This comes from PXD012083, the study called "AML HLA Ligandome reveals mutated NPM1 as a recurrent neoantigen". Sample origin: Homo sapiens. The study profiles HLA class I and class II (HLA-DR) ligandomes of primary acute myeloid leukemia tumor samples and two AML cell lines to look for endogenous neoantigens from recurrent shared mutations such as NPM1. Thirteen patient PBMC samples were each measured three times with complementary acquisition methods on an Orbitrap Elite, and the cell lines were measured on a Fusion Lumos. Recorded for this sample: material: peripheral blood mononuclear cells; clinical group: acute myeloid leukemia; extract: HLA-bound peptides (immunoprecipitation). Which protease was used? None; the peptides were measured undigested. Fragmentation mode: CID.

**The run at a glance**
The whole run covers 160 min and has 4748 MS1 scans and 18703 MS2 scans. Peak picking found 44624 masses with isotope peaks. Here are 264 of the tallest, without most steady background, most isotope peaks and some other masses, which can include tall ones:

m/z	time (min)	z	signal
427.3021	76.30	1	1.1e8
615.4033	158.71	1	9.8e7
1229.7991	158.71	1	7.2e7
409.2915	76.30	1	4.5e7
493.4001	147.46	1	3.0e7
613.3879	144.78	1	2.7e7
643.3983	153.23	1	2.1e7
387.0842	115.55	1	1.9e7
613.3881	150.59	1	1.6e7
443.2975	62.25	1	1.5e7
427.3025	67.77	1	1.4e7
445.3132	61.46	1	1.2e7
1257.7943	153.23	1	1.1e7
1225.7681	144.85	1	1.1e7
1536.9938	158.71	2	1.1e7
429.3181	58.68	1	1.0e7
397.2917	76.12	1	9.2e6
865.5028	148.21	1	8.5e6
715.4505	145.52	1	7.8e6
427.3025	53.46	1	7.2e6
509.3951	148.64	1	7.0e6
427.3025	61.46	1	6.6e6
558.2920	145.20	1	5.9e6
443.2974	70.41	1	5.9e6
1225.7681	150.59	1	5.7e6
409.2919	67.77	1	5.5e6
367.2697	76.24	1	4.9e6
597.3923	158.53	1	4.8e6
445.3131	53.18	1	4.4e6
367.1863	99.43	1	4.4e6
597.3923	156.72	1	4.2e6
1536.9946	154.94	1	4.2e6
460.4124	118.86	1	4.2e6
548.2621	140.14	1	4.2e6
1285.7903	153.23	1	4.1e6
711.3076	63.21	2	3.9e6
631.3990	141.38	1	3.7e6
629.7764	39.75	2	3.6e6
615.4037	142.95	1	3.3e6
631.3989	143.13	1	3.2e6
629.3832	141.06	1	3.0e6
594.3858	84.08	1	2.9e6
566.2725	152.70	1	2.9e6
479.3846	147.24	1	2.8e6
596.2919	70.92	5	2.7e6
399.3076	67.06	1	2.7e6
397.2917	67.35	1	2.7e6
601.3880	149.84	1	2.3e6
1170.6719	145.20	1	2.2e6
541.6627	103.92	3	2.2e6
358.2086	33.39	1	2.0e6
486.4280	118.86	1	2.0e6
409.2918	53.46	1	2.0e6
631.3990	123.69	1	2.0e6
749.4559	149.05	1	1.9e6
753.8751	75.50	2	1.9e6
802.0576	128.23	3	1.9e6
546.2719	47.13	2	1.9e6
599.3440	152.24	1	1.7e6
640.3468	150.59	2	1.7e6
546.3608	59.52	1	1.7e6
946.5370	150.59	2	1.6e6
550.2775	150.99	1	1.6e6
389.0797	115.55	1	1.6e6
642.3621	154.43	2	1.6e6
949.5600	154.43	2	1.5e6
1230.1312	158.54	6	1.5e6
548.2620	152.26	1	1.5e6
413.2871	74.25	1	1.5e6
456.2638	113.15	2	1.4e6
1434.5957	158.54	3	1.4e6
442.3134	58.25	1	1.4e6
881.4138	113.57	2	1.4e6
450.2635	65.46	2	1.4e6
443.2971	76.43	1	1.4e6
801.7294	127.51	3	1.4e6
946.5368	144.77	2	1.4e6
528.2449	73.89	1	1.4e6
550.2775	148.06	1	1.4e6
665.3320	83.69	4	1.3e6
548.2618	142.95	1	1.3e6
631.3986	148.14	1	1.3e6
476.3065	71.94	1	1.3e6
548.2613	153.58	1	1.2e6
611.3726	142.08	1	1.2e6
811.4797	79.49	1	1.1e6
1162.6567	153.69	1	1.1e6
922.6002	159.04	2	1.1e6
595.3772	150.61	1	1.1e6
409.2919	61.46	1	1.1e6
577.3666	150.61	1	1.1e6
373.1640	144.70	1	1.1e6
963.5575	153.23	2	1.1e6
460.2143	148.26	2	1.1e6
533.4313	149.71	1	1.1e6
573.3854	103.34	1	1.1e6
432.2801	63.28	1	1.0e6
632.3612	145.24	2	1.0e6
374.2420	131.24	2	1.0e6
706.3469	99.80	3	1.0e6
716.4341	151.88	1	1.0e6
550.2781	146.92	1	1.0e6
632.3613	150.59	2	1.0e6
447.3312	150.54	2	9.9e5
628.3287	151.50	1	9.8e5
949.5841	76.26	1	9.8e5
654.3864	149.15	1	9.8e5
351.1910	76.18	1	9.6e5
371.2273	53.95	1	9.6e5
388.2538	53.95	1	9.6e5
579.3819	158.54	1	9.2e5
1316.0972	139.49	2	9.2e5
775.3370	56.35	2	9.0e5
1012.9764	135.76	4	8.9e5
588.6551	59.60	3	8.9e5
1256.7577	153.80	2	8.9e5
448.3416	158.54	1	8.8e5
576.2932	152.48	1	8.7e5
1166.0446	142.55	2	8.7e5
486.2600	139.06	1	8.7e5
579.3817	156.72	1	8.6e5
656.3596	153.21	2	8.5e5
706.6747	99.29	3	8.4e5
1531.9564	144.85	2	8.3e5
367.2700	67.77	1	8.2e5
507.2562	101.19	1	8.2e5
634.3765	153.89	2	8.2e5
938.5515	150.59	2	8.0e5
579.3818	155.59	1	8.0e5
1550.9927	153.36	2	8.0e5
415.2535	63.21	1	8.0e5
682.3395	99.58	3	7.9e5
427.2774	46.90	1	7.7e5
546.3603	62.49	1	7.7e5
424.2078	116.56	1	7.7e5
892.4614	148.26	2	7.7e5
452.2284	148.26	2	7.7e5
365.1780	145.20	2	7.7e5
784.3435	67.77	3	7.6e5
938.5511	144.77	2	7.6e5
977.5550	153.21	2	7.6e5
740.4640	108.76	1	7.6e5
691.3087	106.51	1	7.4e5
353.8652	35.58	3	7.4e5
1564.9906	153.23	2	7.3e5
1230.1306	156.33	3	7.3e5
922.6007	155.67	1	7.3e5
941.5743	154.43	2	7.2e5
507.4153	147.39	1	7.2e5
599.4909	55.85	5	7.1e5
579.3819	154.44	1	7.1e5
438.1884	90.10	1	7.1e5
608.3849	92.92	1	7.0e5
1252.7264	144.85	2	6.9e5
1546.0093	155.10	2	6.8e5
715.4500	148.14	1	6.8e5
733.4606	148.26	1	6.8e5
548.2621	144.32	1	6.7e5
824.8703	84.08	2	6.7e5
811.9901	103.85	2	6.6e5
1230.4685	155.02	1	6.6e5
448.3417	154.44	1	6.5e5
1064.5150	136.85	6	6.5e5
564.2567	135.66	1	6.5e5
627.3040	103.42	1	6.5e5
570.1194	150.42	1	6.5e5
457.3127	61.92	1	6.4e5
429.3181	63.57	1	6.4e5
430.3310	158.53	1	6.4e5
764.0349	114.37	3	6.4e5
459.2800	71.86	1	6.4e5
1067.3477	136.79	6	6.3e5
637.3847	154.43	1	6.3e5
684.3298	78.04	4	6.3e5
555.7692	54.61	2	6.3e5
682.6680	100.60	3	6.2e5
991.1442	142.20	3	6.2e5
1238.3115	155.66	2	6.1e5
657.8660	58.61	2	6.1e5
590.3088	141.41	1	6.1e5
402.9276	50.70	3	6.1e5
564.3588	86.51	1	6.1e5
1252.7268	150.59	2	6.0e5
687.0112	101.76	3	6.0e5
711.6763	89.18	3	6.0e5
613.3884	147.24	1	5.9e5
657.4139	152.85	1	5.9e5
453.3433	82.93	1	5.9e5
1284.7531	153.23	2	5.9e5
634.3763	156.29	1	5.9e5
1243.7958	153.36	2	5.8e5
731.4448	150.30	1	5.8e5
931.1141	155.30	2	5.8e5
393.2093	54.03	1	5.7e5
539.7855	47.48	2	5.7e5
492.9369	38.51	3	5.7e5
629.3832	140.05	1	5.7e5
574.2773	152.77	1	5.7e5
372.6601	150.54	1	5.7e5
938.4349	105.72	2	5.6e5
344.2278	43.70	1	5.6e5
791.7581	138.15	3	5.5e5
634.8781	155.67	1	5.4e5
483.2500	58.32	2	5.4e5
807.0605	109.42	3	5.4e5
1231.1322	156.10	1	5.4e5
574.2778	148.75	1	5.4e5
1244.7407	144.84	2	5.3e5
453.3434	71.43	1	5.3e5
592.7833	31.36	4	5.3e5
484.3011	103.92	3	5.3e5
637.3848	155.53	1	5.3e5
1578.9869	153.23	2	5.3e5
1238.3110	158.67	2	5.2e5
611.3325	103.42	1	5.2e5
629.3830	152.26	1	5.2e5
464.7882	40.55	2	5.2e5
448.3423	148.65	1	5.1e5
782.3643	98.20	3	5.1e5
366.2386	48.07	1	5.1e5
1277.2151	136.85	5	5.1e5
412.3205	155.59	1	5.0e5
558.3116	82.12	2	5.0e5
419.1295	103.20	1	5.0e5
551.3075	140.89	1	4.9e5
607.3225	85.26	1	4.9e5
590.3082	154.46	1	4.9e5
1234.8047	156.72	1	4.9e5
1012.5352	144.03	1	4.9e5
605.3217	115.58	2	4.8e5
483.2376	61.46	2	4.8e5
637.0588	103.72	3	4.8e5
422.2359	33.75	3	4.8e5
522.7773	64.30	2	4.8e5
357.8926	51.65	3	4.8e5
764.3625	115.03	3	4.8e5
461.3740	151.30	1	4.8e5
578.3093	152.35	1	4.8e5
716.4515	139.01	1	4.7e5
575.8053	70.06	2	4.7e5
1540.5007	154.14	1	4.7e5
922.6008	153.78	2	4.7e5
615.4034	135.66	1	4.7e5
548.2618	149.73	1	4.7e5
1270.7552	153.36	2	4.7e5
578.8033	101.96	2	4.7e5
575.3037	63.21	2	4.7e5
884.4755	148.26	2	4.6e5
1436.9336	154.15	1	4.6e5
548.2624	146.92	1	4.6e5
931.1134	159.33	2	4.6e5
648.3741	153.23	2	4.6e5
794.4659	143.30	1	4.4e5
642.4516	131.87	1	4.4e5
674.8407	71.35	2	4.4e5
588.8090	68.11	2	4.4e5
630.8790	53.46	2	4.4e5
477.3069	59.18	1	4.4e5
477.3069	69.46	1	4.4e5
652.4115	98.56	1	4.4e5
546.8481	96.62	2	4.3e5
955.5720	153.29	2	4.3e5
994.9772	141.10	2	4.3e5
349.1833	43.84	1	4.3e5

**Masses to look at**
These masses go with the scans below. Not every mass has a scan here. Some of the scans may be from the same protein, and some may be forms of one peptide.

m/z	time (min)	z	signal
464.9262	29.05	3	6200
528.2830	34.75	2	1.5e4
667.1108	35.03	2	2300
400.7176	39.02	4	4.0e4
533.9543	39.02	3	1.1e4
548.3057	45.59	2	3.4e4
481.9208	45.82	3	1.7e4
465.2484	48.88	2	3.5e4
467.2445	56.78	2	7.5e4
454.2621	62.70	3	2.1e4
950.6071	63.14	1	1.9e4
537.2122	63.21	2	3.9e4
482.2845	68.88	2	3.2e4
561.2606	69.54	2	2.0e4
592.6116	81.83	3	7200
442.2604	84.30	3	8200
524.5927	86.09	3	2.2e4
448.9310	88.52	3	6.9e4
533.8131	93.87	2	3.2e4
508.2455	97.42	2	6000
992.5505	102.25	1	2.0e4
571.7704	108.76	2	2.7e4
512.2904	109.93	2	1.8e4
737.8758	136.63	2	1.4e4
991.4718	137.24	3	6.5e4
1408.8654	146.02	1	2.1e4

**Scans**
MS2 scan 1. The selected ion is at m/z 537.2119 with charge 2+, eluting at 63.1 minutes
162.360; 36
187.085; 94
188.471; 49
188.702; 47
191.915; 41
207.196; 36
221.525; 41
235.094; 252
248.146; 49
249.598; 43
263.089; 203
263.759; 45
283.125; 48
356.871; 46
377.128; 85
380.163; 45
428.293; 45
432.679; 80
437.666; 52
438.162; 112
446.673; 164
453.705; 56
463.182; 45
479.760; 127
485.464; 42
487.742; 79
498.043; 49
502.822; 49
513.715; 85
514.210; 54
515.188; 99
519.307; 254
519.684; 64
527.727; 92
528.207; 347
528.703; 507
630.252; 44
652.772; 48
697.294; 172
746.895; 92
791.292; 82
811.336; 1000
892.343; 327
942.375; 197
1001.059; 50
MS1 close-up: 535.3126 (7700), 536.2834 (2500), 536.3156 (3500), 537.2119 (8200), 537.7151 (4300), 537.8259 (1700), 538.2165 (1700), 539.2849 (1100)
Best match: MMNGGHYTY (0.99)
Source protein: Parkinson disease protein 7 (PARK7, Q99497)
Fragment annotation: 235.094 a2; 263.089 b2; 283.125 y2; 377.128 b3; 437.666 b8-H2O(2+); 438.162 b8-NH3(2+); 446.673 b8(2+); 463.182 y8-NH3(2+); 528.207 precursor-H2O(2+); 528.703 precursor-NH3(2+); 697.294 y6; 791.292 b7; 811.336 y7; 892.343 b8; 942.375 y8

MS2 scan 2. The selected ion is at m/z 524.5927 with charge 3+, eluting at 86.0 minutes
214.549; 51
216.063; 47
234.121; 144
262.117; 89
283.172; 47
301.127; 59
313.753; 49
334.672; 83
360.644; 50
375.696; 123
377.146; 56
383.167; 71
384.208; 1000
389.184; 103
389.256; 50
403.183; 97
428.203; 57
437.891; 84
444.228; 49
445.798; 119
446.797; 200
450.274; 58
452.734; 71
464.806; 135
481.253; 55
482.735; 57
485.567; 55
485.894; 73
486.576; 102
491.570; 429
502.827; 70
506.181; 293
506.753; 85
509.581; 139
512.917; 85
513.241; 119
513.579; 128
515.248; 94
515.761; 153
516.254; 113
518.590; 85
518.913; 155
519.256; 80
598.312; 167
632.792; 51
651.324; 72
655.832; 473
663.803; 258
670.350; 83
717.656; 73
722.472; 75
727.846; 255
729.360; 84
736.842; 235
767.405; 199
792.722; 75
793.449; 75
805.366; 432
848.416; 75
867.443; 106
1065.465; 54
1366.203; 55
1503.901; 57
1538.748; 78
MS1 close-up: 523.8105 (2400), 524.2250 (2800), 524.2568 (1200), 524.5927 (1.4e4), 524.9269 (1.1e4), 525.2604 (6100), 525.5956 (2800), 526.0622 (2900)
Best match: NFDKYHPGYFGKV (0.99)
Source protein: Large ribosomal subunit protein uL15 (RPL27A, P46776)
Fragment annotation: 234.121 a2; 262.117 b2; 301.127 YH internal; 375.696 y7-NH3(2+); 377.146 b3; 384.208 y7(2+); 403.183 b6(2+); 444.228 y8-NH3(2+); 450.274 y4; 452.734 y8(2+); 486.576 y12(3+); 518.590 precursor-H2O(3+); 518.913 precursor-NH3(3+); 598.312 y10(2+); 655.832 y11(2+); 663.803 b11(2+); 670.350 y6; 727.846 b12(2+); 729.360 y12(2+); 767.405 y7; 805.366 b6

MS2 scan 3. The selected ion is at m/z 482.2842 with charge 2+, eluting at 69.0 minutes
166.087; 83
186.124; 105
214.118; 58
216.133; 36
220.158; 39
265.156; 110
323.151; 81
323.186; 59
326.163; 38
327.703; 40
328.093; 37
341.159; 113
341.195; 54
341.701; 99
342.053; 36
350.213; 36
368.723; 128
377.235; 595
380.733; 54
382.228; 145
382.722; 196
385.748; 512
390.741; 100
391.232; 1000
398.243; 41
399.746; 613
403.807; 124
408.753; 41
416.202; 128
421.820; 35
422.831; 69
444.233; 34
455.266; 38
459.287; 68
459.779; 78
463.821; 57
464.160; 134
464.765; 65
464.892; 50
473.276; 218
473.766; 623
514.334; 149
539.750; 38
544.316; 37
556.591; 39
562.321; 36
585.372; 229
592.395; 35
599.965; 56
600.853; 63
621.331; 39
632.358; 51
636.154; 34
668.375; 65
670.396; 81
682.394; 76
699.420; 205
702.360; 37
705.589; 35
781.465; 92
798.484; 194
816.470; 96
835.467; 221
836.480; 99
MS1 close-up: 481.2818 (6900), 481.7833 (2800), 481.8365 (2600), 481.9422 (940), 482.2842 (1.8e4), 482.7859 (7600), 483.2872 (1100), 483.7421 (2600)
Best match: KSKGLANVF (0.99)
Source protein: Tumor necrosis factor alpha-induced protein 2 (TNFAIP2, Q03169)
Fragment annotation: 166.087 y1; 186.124 KG internal; 214.118 NV internal; 216.133 b2; 265.156 y2; 341.701 b7-NH3(2+); 350.213 b7(2+); 390.741 b8-H2O(2+); 391.232 b8-NH3(2+); 398.243 LANV internal; 399.746 b8(2+); 473.276 precursor-H2O(2+); 473.766 precursor-NH3(2+); 514.334 b5; 585.372 b6; 682.394 b7-NH3; 699.420 b7; 781.465 b8-NH3; 798.484 b8; 835.467 y8

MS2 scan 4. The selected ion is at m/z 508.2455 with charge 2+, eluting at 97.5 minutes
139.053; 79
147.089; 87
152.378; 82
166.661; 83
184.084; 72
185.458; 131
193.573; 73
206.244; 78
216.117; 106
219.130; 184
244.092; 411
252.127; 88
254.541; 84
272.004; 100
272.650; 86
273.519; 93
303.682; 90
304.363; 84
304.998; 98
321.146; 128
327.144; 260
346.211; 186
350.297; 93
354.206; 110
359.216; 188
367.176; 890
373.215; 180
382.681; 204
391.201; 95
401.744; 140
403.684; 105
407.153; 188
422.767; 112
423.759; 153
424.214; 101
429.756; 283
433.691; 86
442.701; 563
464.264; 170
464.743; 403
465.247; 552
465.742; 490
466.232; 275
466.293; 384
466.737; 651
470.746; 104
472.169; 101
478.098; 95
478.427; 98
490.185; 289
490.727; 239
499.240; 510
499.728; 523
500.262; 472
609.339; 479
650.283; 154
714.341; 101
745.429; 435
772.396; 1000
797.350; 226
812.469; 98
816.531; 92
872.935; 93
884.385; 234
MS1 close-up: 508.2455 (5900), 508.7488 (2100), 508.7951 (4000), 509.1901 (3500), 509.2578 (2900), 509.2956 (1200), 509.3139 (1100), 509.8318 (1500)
Best match: DQYSRFSL (0.98)
Source protein: Signal transducer and activator of transcription 1-alpha/beta (STAT1, P42224)
Fragment annotation: 219.130 y2; 244.092 b2; 407.153 b3; 433.691 b7-H2O(2+); 442.701 b7(2+); 499.240 precursor-H2O(2+); 499.728 precursor-NH3(2+); 609.339 y5; 650.283 b5; 772.396 y6; 797.350 b6; 884.385 b7

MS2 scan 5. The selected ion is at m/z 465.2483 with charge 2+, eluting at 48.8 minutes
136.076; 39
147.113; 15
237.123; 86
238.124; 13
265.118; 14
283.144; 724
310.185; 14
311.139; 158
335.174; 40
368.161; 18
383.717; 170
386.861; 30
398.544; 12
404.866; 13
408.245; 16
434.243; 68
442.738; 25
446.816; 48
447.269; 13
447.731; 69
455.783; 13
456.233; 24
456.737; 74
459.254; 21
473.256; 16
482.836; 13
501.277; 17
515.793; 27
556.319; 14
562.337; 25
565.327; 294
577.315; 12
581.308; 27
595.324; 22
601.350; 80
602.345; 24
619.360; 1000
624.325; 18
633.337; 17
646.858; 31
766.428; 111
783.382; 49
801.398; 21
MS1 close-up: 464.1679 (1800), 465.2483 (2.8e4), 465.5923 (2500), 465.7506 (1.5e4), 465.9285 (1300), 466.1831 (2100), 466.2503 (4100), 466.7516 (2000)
Best match: YFGKVGMK (0.99)
Source protein: Large ribosomal subunit protein uL15 (RPL27A, P46776)
Fragment annotation: 136.076 Y immonium; 147.113 y1; 283.144 a2; 310.185 y6(2+); 311.139 b2; 335.174 y3; 368.161 b3; 383.717 y7(2+); 434.243 y4; 456.737 precursor-NH3(2+); 562.337 y5; 577.315 b5-H2O; 595.324 b5; 619.360 y6; 766.428 y7; 783.382 b7

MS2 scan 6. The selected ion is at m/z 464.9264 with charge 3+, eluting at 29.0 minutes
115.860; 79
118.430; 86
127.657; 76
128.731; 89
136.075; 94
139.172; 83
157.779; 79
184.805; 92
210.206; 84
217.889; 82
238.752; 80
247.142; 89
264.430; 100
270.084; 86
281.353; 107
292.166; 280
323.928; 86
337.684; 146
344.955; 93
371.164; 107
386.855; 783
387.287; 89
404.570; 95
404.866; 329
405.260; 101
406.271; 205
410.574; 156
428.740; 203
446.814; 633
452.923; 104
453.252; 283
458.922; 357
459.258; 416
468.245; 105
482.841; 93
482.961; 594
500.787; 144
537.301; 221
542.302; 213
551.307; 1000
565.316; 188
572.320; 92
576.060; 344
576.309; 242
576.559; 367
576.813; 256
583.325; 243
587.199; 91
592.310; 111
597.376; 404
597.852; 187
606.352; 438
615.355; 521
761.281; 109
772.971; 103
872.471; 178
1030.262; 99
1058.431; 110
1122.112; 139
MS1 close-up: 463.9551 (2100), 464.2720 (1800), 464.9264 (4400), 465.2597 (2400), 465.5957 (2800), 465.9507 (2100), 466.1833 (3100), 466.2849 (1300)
Best match: YKTKPTHGIGKY (0.99)
Source protein: Large ribosomal subunit protein mL48 (MRPL48, Q96GC5)
Fragment annotation: 136.075 Y immonium; 292.166 b2; 337.684 y6(2+); 410.574 y11(3+); 428.740 b7(2+); 458.922 precursor-H2O(3+); 459.258 precursor-NH3(3+); 500.787 y9(2+); 537.301 y5; 542.302 b10(2+); 551.307 y10(2+); 606.352 b11(2+); 615.355 y11(2+); 872.471 y8

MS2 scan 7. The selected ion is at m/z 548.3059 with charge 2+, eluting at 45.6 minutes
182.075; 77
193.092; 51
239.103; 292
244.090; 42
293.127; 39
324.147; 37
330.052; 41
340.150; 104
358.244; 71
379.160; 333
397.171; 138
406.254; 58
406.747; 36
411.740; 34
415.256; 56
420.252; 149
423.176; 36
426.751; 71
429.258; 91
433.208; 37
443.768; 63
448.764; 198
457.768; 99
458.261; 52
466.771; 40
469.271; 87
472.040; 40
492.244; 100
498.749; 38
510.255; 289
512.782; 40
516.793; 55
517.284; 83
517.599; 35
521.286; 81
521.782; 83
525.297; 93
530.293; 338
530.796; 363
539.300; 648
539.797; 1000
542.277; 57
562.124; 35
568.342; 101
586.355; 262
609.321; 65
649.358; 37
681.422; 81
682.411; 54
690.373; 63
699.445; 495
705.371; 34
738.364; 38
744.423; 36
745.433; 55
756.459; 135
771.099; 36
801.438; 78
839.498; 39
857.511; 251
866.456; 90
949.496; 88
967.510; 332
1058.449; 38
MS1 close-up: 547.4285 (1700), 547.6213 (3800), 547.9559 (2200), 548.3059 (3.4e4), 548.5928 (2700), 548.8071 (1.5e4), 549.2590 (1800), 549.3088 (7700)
Best match: KTKEVIGTGY (0.99)
Source protein: Protein canopy homolog 3 (CNPY3, Q9BT09)
Fragment annotation: 239.103 y2; 340.150 y3; 358.244 b3; 379.160 y4-H2O; 397.171 y4; 420.252 b8-H2O(2+); 429.258 b8(2+); 448.764 b9-H2O(2+); 457.768 b9(2+); 458.261 TKEV internal; 469.271 b4-H2O; 492.244 y5-H2O; 510.255 y5; 539.300 precursor-H2O(2+); 539.797 precursor-NH3(2+); 568.342 b5-H2O; 586.355 b5; 609.321 y6; 681.422 b6-H2O; 682.411 b6-NH3; 699.445 b6; 738.364 y7; 756.459 b7; 839.498 b8-H2O; 857.511 b8; 866.456 y8; 949.496 y9-H2O; 967.510 y9

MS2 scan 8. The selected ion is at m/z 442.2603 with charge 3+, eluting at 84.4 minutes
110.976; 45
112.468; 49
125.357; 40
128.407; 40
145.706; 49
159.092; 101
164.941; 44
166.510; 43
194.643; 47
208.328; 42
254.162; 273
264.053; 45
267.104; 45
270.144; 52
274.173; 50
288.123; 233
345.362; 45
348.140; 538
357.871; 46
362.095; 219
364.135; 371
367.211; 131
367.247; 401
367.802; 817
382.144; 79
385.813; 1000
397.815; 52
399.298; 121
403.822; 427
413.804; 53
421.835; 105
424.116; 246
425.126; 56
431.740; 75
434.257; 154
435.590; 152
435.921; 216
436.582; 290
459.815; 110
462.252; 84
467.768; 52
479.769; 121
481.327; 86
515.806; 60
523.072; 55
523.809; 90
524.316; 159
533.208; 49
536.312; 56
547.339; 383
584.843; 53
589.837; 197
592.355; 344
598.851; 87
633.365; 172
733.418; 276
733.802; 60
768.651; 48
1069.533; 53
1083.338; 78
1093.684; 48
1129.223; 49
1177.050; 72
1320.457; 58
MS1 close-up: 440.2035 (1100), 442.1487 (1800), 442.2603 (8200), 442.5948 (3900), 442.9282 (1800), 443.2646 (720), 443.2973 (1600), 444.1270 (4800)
Best match: RPIPQWIRMK (0.99)
Source protein: Putative ribosomal protein eL39-like 5 (RPL39P5, Q59GN2) (or a close relative)
Fragment annotation: 159.092 W immonium; 254.162 b2; 274.173 y4(2+); 367.211 y5(2+); 367.247 b3; 434.257 y3; 436.582 precursor-NH3(3+); 479.769 y7(2+); 515.806 b8-NH3(2+); 524.316 b8(2+); 536.312 y8(2+); 547.339 y4; 584.843 y9(2+); 589.837 b9(2+); 592.355 b5; 733.418 y5

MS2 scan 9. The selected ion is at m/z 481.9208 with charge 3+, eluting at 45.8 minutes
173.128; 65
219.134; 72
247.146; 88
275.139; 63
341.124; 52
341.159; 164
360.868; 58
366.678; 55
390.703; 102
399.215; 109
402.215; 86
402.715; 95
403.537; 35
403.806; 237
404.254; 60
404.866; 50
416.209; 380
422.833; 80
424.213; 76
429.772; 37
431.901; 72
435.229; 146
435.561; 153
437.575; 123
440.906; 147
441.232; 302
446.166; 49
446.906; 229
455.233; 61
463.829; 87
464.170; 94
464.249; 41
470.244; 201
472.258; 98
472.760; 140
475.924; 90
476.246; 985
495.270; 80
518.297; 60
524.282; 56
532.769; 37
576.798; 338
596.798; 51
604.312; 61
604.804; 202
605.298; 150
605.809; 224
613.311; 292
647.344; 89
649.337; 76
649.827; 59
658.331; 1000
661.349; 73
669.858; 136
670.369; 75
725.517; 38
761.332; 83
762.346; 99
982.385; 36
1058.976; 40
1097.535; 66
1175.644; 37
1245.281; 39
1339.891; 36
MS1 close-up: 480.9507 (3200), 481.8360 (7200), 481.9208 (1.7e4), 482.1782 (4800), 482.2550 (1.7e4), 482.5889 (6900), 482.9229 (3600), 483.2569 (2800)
Best match: KYYKVDENGKIS (0.99)
Source protein: Ubiquitin-ribosomal protein eS31 fusion protein (RPS27A, P62979)
Fragment annotation: 219.134 y2; 275.139 b2-NH3; 390.703 b6-NH3(2+); 399.215 b6(2+); 404.254 y4; 455.233 b3; 475.924 precursor-H2O(3+); 476.246 precursor-NH3(3+); 495.270 y9(2+); 518.297 y5; 576.798 y10(2+); 604.312 b10-H2O(2+); 604.804 b10-NH3(2+); 613.311 b10(2+); 647.344 y6; 649.337 y11-H2O(2+); 649.827 y11-NH3(2+); 658.331 y11(2+); 661.349 b11-NH3(2+); 669.858 b11(2+); 1097.535 b9

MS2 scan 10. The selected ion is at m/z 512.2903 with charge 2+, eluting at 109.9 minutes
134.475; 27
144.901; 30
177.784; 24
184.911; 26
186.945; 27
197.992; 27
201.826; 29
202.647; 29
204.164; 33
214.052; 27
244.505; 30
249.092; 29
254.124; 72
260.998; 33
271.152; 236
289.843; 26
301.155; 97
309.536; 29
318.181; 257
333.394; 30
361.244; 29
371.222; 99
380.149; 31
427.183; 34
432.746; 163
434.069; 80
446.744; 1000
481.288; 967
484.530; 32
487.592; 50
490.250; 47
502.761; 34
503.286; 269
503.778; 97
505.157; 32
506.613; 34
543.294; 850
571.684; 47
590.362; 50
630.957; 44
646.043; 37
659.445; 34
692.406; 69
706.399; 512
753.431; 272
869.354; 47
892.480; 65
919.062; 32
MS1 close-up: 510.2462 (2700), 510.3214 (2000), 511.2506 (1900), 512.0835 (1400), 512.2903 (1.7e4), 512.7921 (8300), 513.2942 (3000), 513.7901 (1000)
Best match: NRPIPQWI (0.90)
Source protein: Putative ribosomal protein eL39-like 5 (RPL39P5, Q59GN2) (or a close relative)
Fragment annotation: 254.124 b2-NH3; 271.152 b2; 318.181 y2; 446.744 b7(2+); 481.288 b4; 503.286 precursor-H2O(2+); 503.778 precursor-NH3(2+); 543.294 y4; 706.399 b6; 753.431 y6; 892.480 b7

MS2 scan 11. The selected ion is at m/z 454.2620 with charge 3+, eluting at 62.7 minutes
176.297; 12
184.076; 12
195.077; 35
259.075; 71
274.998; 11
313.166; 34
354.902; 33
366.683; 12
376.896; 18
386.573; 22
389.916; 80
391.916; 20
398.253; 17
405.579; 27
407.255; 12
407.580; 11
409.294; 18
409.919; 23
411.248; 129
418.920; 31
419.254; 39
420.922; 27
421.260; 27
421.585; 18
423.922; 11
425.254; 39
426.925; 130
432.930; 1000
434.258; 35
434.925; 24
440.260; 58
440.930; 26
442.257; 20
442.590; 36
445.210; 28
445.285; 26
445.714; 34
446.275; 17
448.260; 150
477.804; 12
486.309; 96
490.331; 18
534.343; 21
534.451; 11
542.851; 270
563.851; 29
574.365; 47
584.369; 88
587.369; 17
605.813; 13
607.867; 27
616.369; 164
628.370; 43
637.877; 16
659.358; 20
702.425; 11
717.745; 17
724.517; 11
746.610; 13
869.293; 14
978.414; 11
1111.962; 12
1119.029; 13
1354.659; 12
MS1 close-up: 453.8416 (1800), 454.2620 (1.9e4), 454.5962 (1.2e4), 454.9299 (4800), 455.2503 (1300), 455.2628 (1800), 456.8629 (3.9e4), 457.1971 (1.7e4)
Best match: (+42.01)-SM(+15.99)LRLQKRLAS (0.99)
Source protein: Large ribosomal subunit protein eL19 (RPL19, P84098)
Fragment annotation: 259.075 b2-H2O; 398.253 RLQ internal; 411.248 y10(3+); 432.930 precursor-CH4SO(3+); 446.275 y4; 448.260 precursor-H2O(3+); 486.309 y8(2+); 534.343 y9-NH3(2+); 542.851 y9(2+); 574.365 y5; 584.369 y10-CH4SO(2+); 616.369 y10(2+); 628.370 b10(2+); 659.358 b5; 702.425 y6

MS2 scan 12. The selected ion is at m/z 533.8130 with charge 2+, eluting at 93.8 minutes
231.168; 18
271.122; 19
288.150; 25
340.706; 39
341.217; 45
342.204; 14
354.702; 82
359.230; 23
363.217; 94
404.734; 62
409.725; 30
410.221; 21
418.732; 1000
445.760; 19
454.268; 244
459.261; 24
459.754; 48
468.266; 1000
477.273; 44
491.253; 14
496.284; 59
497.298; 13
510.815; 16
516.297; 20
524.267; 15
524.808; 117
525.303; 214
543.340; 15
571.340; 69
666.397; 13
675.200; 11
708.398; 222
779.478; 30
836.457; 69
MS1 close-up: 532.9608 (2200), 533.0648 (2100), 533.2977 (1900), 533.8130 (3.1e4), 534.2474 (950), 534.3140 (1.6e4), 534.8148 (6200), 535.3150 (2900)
Best match: MRLGLHQVL (0.99)
Source protein: Protein diaphanous homolog 1 (DIAPH1, O60610)
Fragment annotation: 231.168 y2; 271.122 b2-NH3; 288.150 b2; 341.217 y3-H2O; 342.204 y3-NH3; 354.702 b6(2+); 359.230 y3; 409.725 b7-H2O(2+); 410.221 b7-NH3(2+); 418.732 b7(2+); 459.261 b8-H2O(2+); 459.754 b8-NH3(2+); 468.266 b8(2+); 496.284 y4; 524.808 precursor-H2O(2+); 525.303 precursor-NH3(2+); 543.340 a5; 571.340 b5; 666.397 y6; 708.398 b6; 779.478 y7; 836.457 b7

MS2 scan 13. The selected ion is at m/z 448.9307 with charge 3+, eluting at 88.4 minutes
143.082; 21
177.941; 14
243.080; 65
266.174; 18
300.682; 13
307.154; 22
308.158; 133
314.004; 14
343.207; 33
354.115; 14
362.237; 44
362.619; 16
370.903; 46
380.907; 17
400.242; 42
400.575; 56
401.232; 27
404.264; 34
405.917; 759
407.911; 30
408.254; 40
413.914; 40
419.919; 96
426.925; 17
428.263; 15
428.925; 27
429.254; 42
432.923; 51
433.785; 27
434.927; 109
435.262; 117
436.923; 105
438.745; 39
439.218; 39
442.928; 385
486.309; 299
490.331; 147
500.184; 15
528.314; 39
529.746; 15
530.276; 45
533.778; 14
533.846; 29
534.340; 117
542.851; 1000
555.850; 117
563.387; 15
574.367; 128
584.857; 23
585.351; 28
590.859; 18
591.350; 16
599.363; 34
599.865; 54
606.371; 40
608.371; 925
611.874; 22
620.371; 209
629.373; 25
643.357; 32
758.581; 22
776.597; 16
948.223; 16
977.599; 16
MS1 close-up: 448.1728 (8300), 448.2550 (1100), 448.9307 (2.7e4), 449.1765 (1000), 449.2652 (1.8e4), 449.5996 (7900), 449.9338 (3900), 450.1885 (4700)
Relative to scan 11, this peptide measures about 15.99 Da lighter. Shared peaks include that scan's y5, y8(2+) and y9(2+). Moved by the same mass, divided by the ion's charge: that scan's b5 to 643.357, b10(2+) to 620.371, y10(2+) to 608.371, y10(3+) to 405.917.
Best match: (+42.01)-SMLRLQKRLAS (0.99)
Source protein: Large ribosomal subunit protein eL19 (RPL19, P84098)
Fragment annotation: 243.080 b2-H2O; 343.207 y6-NH3(2+); 362.237 y9(3+); 401.232 MLR internal; 405.917 y10(3+); 408.254 y7(2+); 428.263 y4-H2O; 442.928 precursor-H2O(3+); 486.309 y8(2+); 528.314 b8(2+); 530.276 b4; 533.846 y9-H2O(2+); 534.340 y9-NH3(2+); 542.851 y9(2+); 574.367 y5; 584.857 b9(2+); 599.363 y10-H2O(2+); 608.371 y10(2+); 620.371 b10(2+); 643.357 b5

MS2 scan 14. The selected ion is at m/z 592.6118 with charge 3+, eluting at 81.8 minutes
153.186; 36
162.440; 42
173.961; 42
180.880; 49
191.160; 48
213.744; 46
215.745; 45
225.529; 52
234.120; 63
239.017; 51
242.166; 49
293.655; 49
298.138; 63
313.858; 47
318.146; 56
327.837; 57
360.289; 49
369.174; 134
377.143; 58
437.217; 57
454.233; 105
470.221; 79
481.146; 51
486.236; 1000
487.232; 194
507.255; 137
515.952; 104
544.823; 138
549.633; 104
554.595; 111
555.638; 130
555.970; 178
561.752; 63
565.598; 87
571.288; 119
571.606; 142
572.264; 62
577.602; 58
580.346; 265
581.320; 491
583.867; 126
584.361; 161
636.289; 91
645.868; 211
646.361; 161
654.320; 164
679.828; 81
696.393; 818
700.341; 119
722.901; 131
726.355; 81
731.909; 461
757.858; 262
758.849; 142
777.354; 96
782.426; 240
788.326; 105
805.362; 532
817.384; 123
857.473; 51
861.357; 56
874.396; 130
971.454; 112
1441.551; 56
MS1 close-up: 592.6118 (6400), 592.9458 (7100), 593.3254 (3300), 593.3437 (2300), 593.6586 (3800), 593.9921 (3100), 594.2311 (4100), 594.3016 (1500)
Compared with scan 2, this peptide measures about 204.06 Da heavier. Recurring here: scan 2's b3 and b6. Shifted by that mass, divided by the ion's charge: that scan's y4 to 654.320 (y6 here), y6 to 874.396 (y8 here), y7 to 971.454 (y9 here), y7(2+) to 486.236 (y9(2+) here), y10(2+) to 700.341 (y12(2+) here).
Best match: NFDKYHPGYFGKVGM(+15.99) (0.99)
Source protein: Large ribosomal subunit protein uL15 (RPL27A, P46776)
Fragment annotation: 234.120 a2; 377.143 b3; 454.233 y9-CH4SO(2+); 486.236 y9(2+); 487.232 b4-H2O; 507.255 y5; 554.595 y14(3+); 561.752 b9(2+); 636.289 y11(2+); 654.320 y6; 700.341 y12(2+); 757.858 y13(2+); 788.326 b6-NH3; 805.362 b6; 817.384 y7; 874.396 y8; 971.454 y9

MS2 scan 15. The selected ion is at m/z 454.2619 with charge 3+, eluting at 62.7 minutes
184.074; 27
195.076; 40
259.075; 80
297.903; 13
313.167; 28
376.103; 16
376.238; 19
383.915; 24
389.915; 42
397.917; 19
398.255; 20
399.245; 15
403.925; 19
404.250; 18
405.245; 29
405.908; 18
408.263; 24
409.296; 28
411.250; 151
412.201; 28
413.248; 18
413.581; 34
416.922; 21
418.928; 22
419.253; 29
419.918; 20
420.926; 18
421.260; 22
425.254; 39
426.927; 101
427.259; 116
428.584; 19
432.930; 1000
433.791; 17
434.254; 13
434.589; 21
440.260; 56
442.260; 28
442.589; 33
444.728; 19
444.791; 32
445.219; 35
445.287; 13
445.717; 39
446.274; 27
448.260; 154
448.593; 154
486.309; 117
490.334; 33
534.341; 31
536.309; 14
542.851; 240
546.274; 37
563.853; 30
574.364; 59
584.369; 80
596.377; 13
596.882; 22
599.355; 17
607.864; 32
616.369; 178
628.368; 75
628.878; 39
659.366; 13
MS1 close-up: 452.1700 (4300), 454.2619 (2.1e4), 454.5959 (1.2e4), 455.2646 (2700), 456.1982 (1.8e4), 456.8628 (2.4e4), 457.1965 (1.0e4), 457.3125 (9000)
The same precursor as scan 11 and at about the same time. Recurring here: that scan's b5, b10(2+), y4, y5, y8(2+), y9(2+), y10(2+) and y10(3+).
Best match: (+42.01)-SM(+15.99)LRLQKRLAS (0.99)
Source protein: Large ribosomal subunit protein eL19 (RPL19, P84098)
Fragment annotation: 259.075 b2-H2O; 398.255 RLQ internal; 408.263 y7(2+); 411.250 y10(3+); 432.930 precursor-CH4SO(3+); 446.274 y4; 448.260 precursor-H2O(3+); 448.593 precursor-NH3(3+); 486.309 y8(2+); 534.341 y9-NH3(2+); 536.309 b8(2+); 542.851 y9(2+); 546.274 b4; 574.364 y5; 584.369 y10-CH4SO(2+); 607.864 y10-NH3(2+); 616.369 y10(2+); 628.368 b10(2+); 659.366 b5

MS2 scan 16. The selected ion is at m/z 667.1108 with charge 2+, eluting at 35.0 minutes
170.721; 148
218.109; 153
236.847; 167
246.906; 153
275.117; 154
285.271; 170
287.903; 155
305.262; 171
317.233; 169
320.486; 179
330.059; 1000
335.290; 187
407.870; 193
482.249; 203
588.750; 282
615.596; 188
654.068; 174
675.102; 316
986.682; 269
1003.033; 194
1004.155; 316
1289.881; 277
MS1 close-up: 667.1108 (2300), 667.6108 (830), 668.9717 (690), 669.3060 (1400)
Best match: no reliable match

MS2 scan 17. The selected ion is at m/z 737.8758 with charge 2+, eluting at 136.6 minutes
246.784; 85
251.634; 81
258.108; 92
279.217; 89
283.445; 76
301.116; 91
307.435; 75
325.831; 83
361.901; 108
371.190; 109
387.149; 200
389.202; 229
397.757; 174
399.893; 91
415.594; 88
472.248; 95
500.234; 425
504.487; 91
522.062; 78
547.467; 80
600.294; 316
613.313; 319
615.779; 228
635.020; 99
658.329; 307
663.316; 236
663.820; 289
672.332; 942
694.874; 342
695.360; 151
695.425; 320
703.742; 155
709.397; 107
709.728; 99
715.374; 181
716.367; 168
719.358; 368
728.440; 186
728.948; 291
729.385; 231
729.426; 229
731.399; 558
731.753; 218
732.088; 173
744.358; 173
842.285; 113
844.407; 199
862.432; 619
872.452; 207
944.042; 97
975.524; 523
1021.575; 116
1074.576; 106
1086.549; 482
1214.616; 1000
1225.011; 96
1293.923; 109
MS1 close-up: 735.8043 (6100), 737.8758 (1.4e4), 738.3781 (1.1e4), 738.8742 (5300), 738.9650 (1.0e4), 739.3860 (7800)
Best match: LDGDVLMKDVQEI (0.98)
Source protein: Protein LLP homolog (LLPH, Q9BRT6)
Fragment annotation: 258.108 QE internal; 371.190 y3-H2O; 387.149 DGDV internal; 389.202 y3; 500.234 b5; 613.313 b6; 663.316 b12-H2O(2+); 663.820 b12-NH3(2+); 672.332 b12(2+); 716.367 a7; 731.399 y6; 744.358 b7; 844.407 y7-H2O; 862.432 y7; 872.452 b8; 975.524 y8; 1074.576 y9; 1086.549 b10; 1214.616 b11

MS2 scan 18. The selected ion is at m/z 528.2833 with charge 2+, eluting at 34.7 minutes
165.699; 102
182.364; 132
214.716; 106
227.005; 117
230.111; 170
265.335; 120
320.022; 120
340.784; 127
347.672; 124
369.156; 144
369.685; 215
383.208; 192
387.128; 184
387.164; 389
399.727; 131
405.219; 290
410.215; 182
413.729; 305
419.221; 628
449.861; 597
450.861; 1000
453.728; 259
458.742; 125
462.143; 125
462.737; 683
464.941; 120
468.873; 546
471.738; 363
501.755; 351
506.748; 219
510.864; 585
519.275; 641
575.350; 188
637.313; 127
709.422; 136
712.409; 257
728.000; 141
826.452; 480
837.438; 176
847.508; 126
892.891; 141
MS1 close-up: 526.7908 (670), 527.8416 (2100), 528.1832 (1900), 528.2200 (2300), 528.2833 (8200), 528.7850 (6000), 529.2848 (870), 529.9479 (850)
Best match: TQNHRTVSL (0.98)
Source protein: fMet-Leu-Phe receptor (FPR1, P21462)
Fragment annotation: 230.111 b2; 369.685 b6(2+); 405.219 y7-NH3(2+); 410.215 b7-H2O(2+); 413.729 y7(2+); 419.221 b7(2+); 453.728 b8-H2O(2+); 462.737 b8(2+); 519.275 precursor-H2O(2+); 575.350 y5; 637.313 b5; 712.409 y6; 826.452 y7; 837.438 b7

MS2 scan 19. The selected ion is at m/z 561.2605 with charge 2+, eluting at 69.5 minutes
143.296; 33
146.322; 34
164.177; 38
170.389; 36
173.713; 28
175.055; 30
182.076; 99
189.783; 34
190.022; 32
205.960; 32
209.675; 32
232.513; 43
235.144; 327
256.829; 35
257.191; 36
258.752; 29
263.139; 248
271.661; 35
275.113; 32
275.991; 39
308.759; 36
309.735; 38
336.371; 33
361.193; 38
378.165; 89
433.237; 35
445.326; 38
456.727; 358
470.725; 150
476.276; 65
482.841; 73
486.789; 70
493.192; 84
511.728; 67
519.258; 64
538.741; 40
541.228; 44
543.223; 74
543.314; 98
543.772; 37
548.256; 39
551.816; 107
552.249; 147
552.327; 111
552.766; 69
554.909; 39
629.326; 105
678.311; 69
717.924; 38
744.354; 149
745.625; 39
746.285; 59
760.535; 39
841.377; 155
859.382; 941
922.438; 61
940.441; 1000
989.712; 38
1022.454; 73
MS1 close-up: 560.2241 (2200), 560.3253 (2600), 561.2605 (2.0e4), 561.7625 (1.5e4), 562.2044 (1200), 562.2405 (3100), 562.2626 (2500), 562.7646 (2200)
Best match: VYDDGKYVY (0.99)
Source protein: Ribosomal protein S6 kinase alpha-3 (RPS6KA3, P51812)
Fragment annotation: 235.144 a2; 263.139 b2; 378.165 b3; 470.725 b8(2+); 493.192 b4; 511.728 y8(2+); 552.249 precursor-H2O(2+); 629.326 y5; 678.311 b6; 744.354 y6; 841.377 b7; 859.382 y7; 922.438 b8-H2O; 940.441 b8; 1022.454 y8

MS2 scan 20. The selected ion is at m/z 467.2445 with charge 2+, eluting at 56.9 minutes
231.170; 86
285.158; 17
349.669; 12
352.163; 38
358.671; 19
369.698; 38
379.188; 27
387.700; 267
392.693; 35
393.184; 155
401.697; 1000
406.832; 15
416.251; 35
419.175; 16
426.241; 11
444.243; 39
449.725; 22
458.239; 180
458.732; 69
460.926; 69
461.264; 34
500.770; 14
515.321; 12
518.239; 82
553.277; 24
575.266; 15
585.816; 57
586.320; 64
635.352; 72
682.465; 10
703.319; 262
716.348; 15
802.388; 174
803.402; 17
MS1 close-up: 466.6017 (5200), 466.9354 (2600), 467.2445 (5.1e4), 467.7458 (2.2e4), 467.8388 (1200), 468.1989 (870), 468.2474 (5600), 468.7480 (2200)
Best match: DRM(+15.99)VGQVL (0.99)
Source protein: Eukaryotic translation initiation factor 2 subunit 3 (EIF2S3, P41091)
Fragment annotation: 231.170 y2; 285.158 VGQ internal; 352.163 b6(2+); 392.693 b7-H2O(2+); 393.184 b7-NH3(2+); 401.697 b7(2+); 416.251 y4; 419.175 b3; 458.239 precursor-H2O(2+); 458.732 precursor-NH3(2+); 515.321 y5; 518.239 b4; 575.266 b5; 703.319 b6; 802.388 b7

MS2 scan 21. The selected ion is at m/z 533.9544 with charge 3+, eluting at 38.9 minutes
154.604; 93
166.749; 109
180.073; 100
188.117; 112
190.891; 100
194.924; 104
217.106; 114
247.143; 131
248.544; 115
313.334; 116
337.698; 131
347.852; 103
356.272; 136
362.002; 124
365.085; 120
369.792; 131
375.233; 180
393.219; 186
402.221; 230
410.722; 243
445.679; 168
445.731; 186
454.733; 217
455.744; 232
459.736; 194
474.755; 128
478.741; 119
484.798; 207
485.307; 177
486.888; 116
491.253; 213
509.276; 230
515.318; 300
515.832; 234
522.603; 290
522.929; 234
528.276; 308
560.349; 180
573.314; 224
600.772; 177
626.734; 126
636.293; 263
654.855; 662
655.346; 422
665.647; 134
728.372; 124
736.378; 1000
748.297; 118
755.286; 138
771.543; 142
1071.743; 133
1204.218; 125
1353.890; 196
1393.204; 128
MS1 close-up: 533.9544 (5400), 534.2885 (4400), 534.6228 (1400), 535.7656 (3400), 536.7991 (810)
Compared with scan 9, this peptide measures about 156.10 Da heavier. Moved by the same mass, divided by the ion's charge: scan 9's y2 to 375.233 (y3 here), y4 to 560.349 (y5 here), y9(2+) to 573.314 (y10(2+) here), y10(2+) to 654.855 (y11(2+) here), y11(2+) to 736.378 (y12(2+) here).
Best match: KYYKVDENGKISR (0.99)
Source protein: Ubiquitin-ribosomal protein eS31 fusion protein (RPS27A, P62979)
Fragment annotation: 337.698 y6(2+); 375.233 y3; 393.219 y7-H2O(2+); 402.221 y7(2+); 454.733 b7-H2O(2+); 459.736 y8(2+); 491.253 y12(3+); 509.276 y9(2+); 528.276 precursor-NH3(3+); 560.349 y5; 573.314 y10(2+); 654.855 y11(2+); 736.378 y12(2+)

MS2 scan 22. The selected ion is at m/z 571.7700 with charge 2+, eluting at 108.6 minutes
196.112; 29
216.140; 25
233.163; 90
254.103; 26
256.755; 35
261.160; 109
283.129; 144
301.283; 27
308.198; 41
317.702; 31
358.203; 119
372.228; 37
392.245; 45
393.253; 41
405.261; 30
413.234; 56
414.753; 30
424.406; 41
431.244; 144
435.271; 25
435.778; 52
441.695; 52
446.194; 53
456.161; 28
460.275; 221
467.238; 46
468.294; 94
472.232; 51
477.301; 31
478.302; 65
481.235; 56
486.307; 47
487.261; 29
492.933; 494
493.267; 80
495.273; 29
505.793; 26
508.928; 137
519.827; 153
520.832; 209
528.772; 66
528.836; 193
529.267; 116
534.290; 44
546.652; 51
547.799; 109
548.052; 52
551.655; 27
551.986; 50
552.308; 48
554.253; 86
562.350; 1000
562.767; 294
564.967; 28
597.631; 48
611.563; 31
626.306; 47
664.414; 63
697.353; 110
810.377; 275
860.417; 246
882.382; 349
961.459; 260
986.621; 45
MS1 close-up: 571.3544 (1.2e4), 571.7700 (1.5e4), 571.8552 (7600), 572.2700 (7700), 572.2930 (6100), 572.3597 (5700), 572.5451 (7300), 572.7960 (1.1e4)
Best match: FLPHMAYTY (0.99)
Source protein: Zinc finger E-box-binding homeobox 2 (ZEB2, O60315)
Fragment annotation: 233.163 a2; 261.160 b2; 283.129 y2; 441.695 y7(2+); 446.194 y3; 472.232 b8-H2O(2+); 481.235 b8(2+); 495.273 b4; 562.767 precursor-H2O(2+); 626.306 b5; 697.353 b6; 860.417 b7; 882.382 y7; 961.459 b8

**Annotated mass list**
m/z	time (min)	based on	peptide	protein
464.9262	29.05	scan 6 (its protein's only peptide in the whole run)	YKTKPTHGIGKY	MRPL48 (rests on one peptide)
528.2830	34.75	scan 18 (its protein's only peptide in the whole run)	TQNHRTVSL	FPR1 (rests on one peptide)
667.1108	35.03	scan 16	no label	-
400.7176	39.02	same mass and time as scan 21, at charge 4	KYYKVDENGKISR	RPS27A
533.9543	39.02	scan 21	KYYKVDENGKISR	RPS27A
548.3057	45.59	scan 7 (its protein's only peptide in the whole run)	KTKEVIGTGY	CNPY3 (rests on one peptide)
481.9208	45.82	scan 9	KYYKVDENGKIS	RPS27A
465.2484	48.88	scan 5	YFGKVGMK	RPL27A
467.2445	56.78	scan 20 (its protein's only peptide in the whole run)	DRM(+15.99)VGQVL	EIF2S3 (rests on one peptide)
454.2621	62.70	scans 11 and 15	(+42.01)-SM(+15.99)LRLQKRLAS	RPL19
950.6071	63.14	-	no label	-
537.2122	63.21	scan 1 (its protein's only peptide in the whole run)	MMNGGHYTY	PARK7 (rests on one peptide)
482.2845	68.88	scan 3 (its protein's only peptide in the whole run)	KSKGLANVF	TNFAIP2 (rests on one peptide)
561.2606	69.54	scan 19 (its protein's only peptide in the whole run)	VYDDGKYVY	RPS6KA3 (rests on one peptide)
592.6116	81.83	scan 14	NFDKYHPGYFGKVGM(+15.99)	RPL27A
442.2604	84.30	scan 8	RPIPQWIRMK	RPL39P5 (or a close relative)
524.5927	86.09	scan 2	NFDKYHPGYFGKV	RPL27A
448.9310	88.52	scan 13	(+42.01)-SMLRLQKRLAS	RPL19
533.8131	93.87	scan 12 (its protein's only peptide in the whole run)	MRLGLHQVL	DIAPH1 (rests on one peptide)
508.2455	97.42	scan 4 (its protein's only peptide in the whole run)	DQYSRFSL	STAT1 (rests on one peptide)
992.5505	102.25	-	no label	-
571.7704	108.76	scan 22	FLPHMAYTY	ZEB2
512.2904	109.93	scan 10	NRPIPQWI	RPL39P5 (or a close relative)
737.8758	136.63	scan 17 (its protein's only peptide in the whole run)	LDGDVLMKDVQEI	LLPH (rests on one peptide)
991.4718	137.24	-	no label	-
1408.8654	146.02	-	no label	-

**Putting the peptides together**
- Scans 2, 5 and 14: 3 peptides of Large ribosomal subunit protein uL15 (RPL27A, P46776). These scans cover residues 44-59 of its 148 residues.
- Scans 8 and 10: 2 peptides of Putative ribosomal protein eL39-like 5 (RPL39P5, Q59GN2). These scans cover residues 20-30 of its 51 residues. Each could also come from a close relative.
- Scans 9 and 21: 2 peptides of Ubiquitin-ribosomal protein eS31 fusion protein (RPS27A, P62979). These scans cover residues 104-116 of its 156 residues.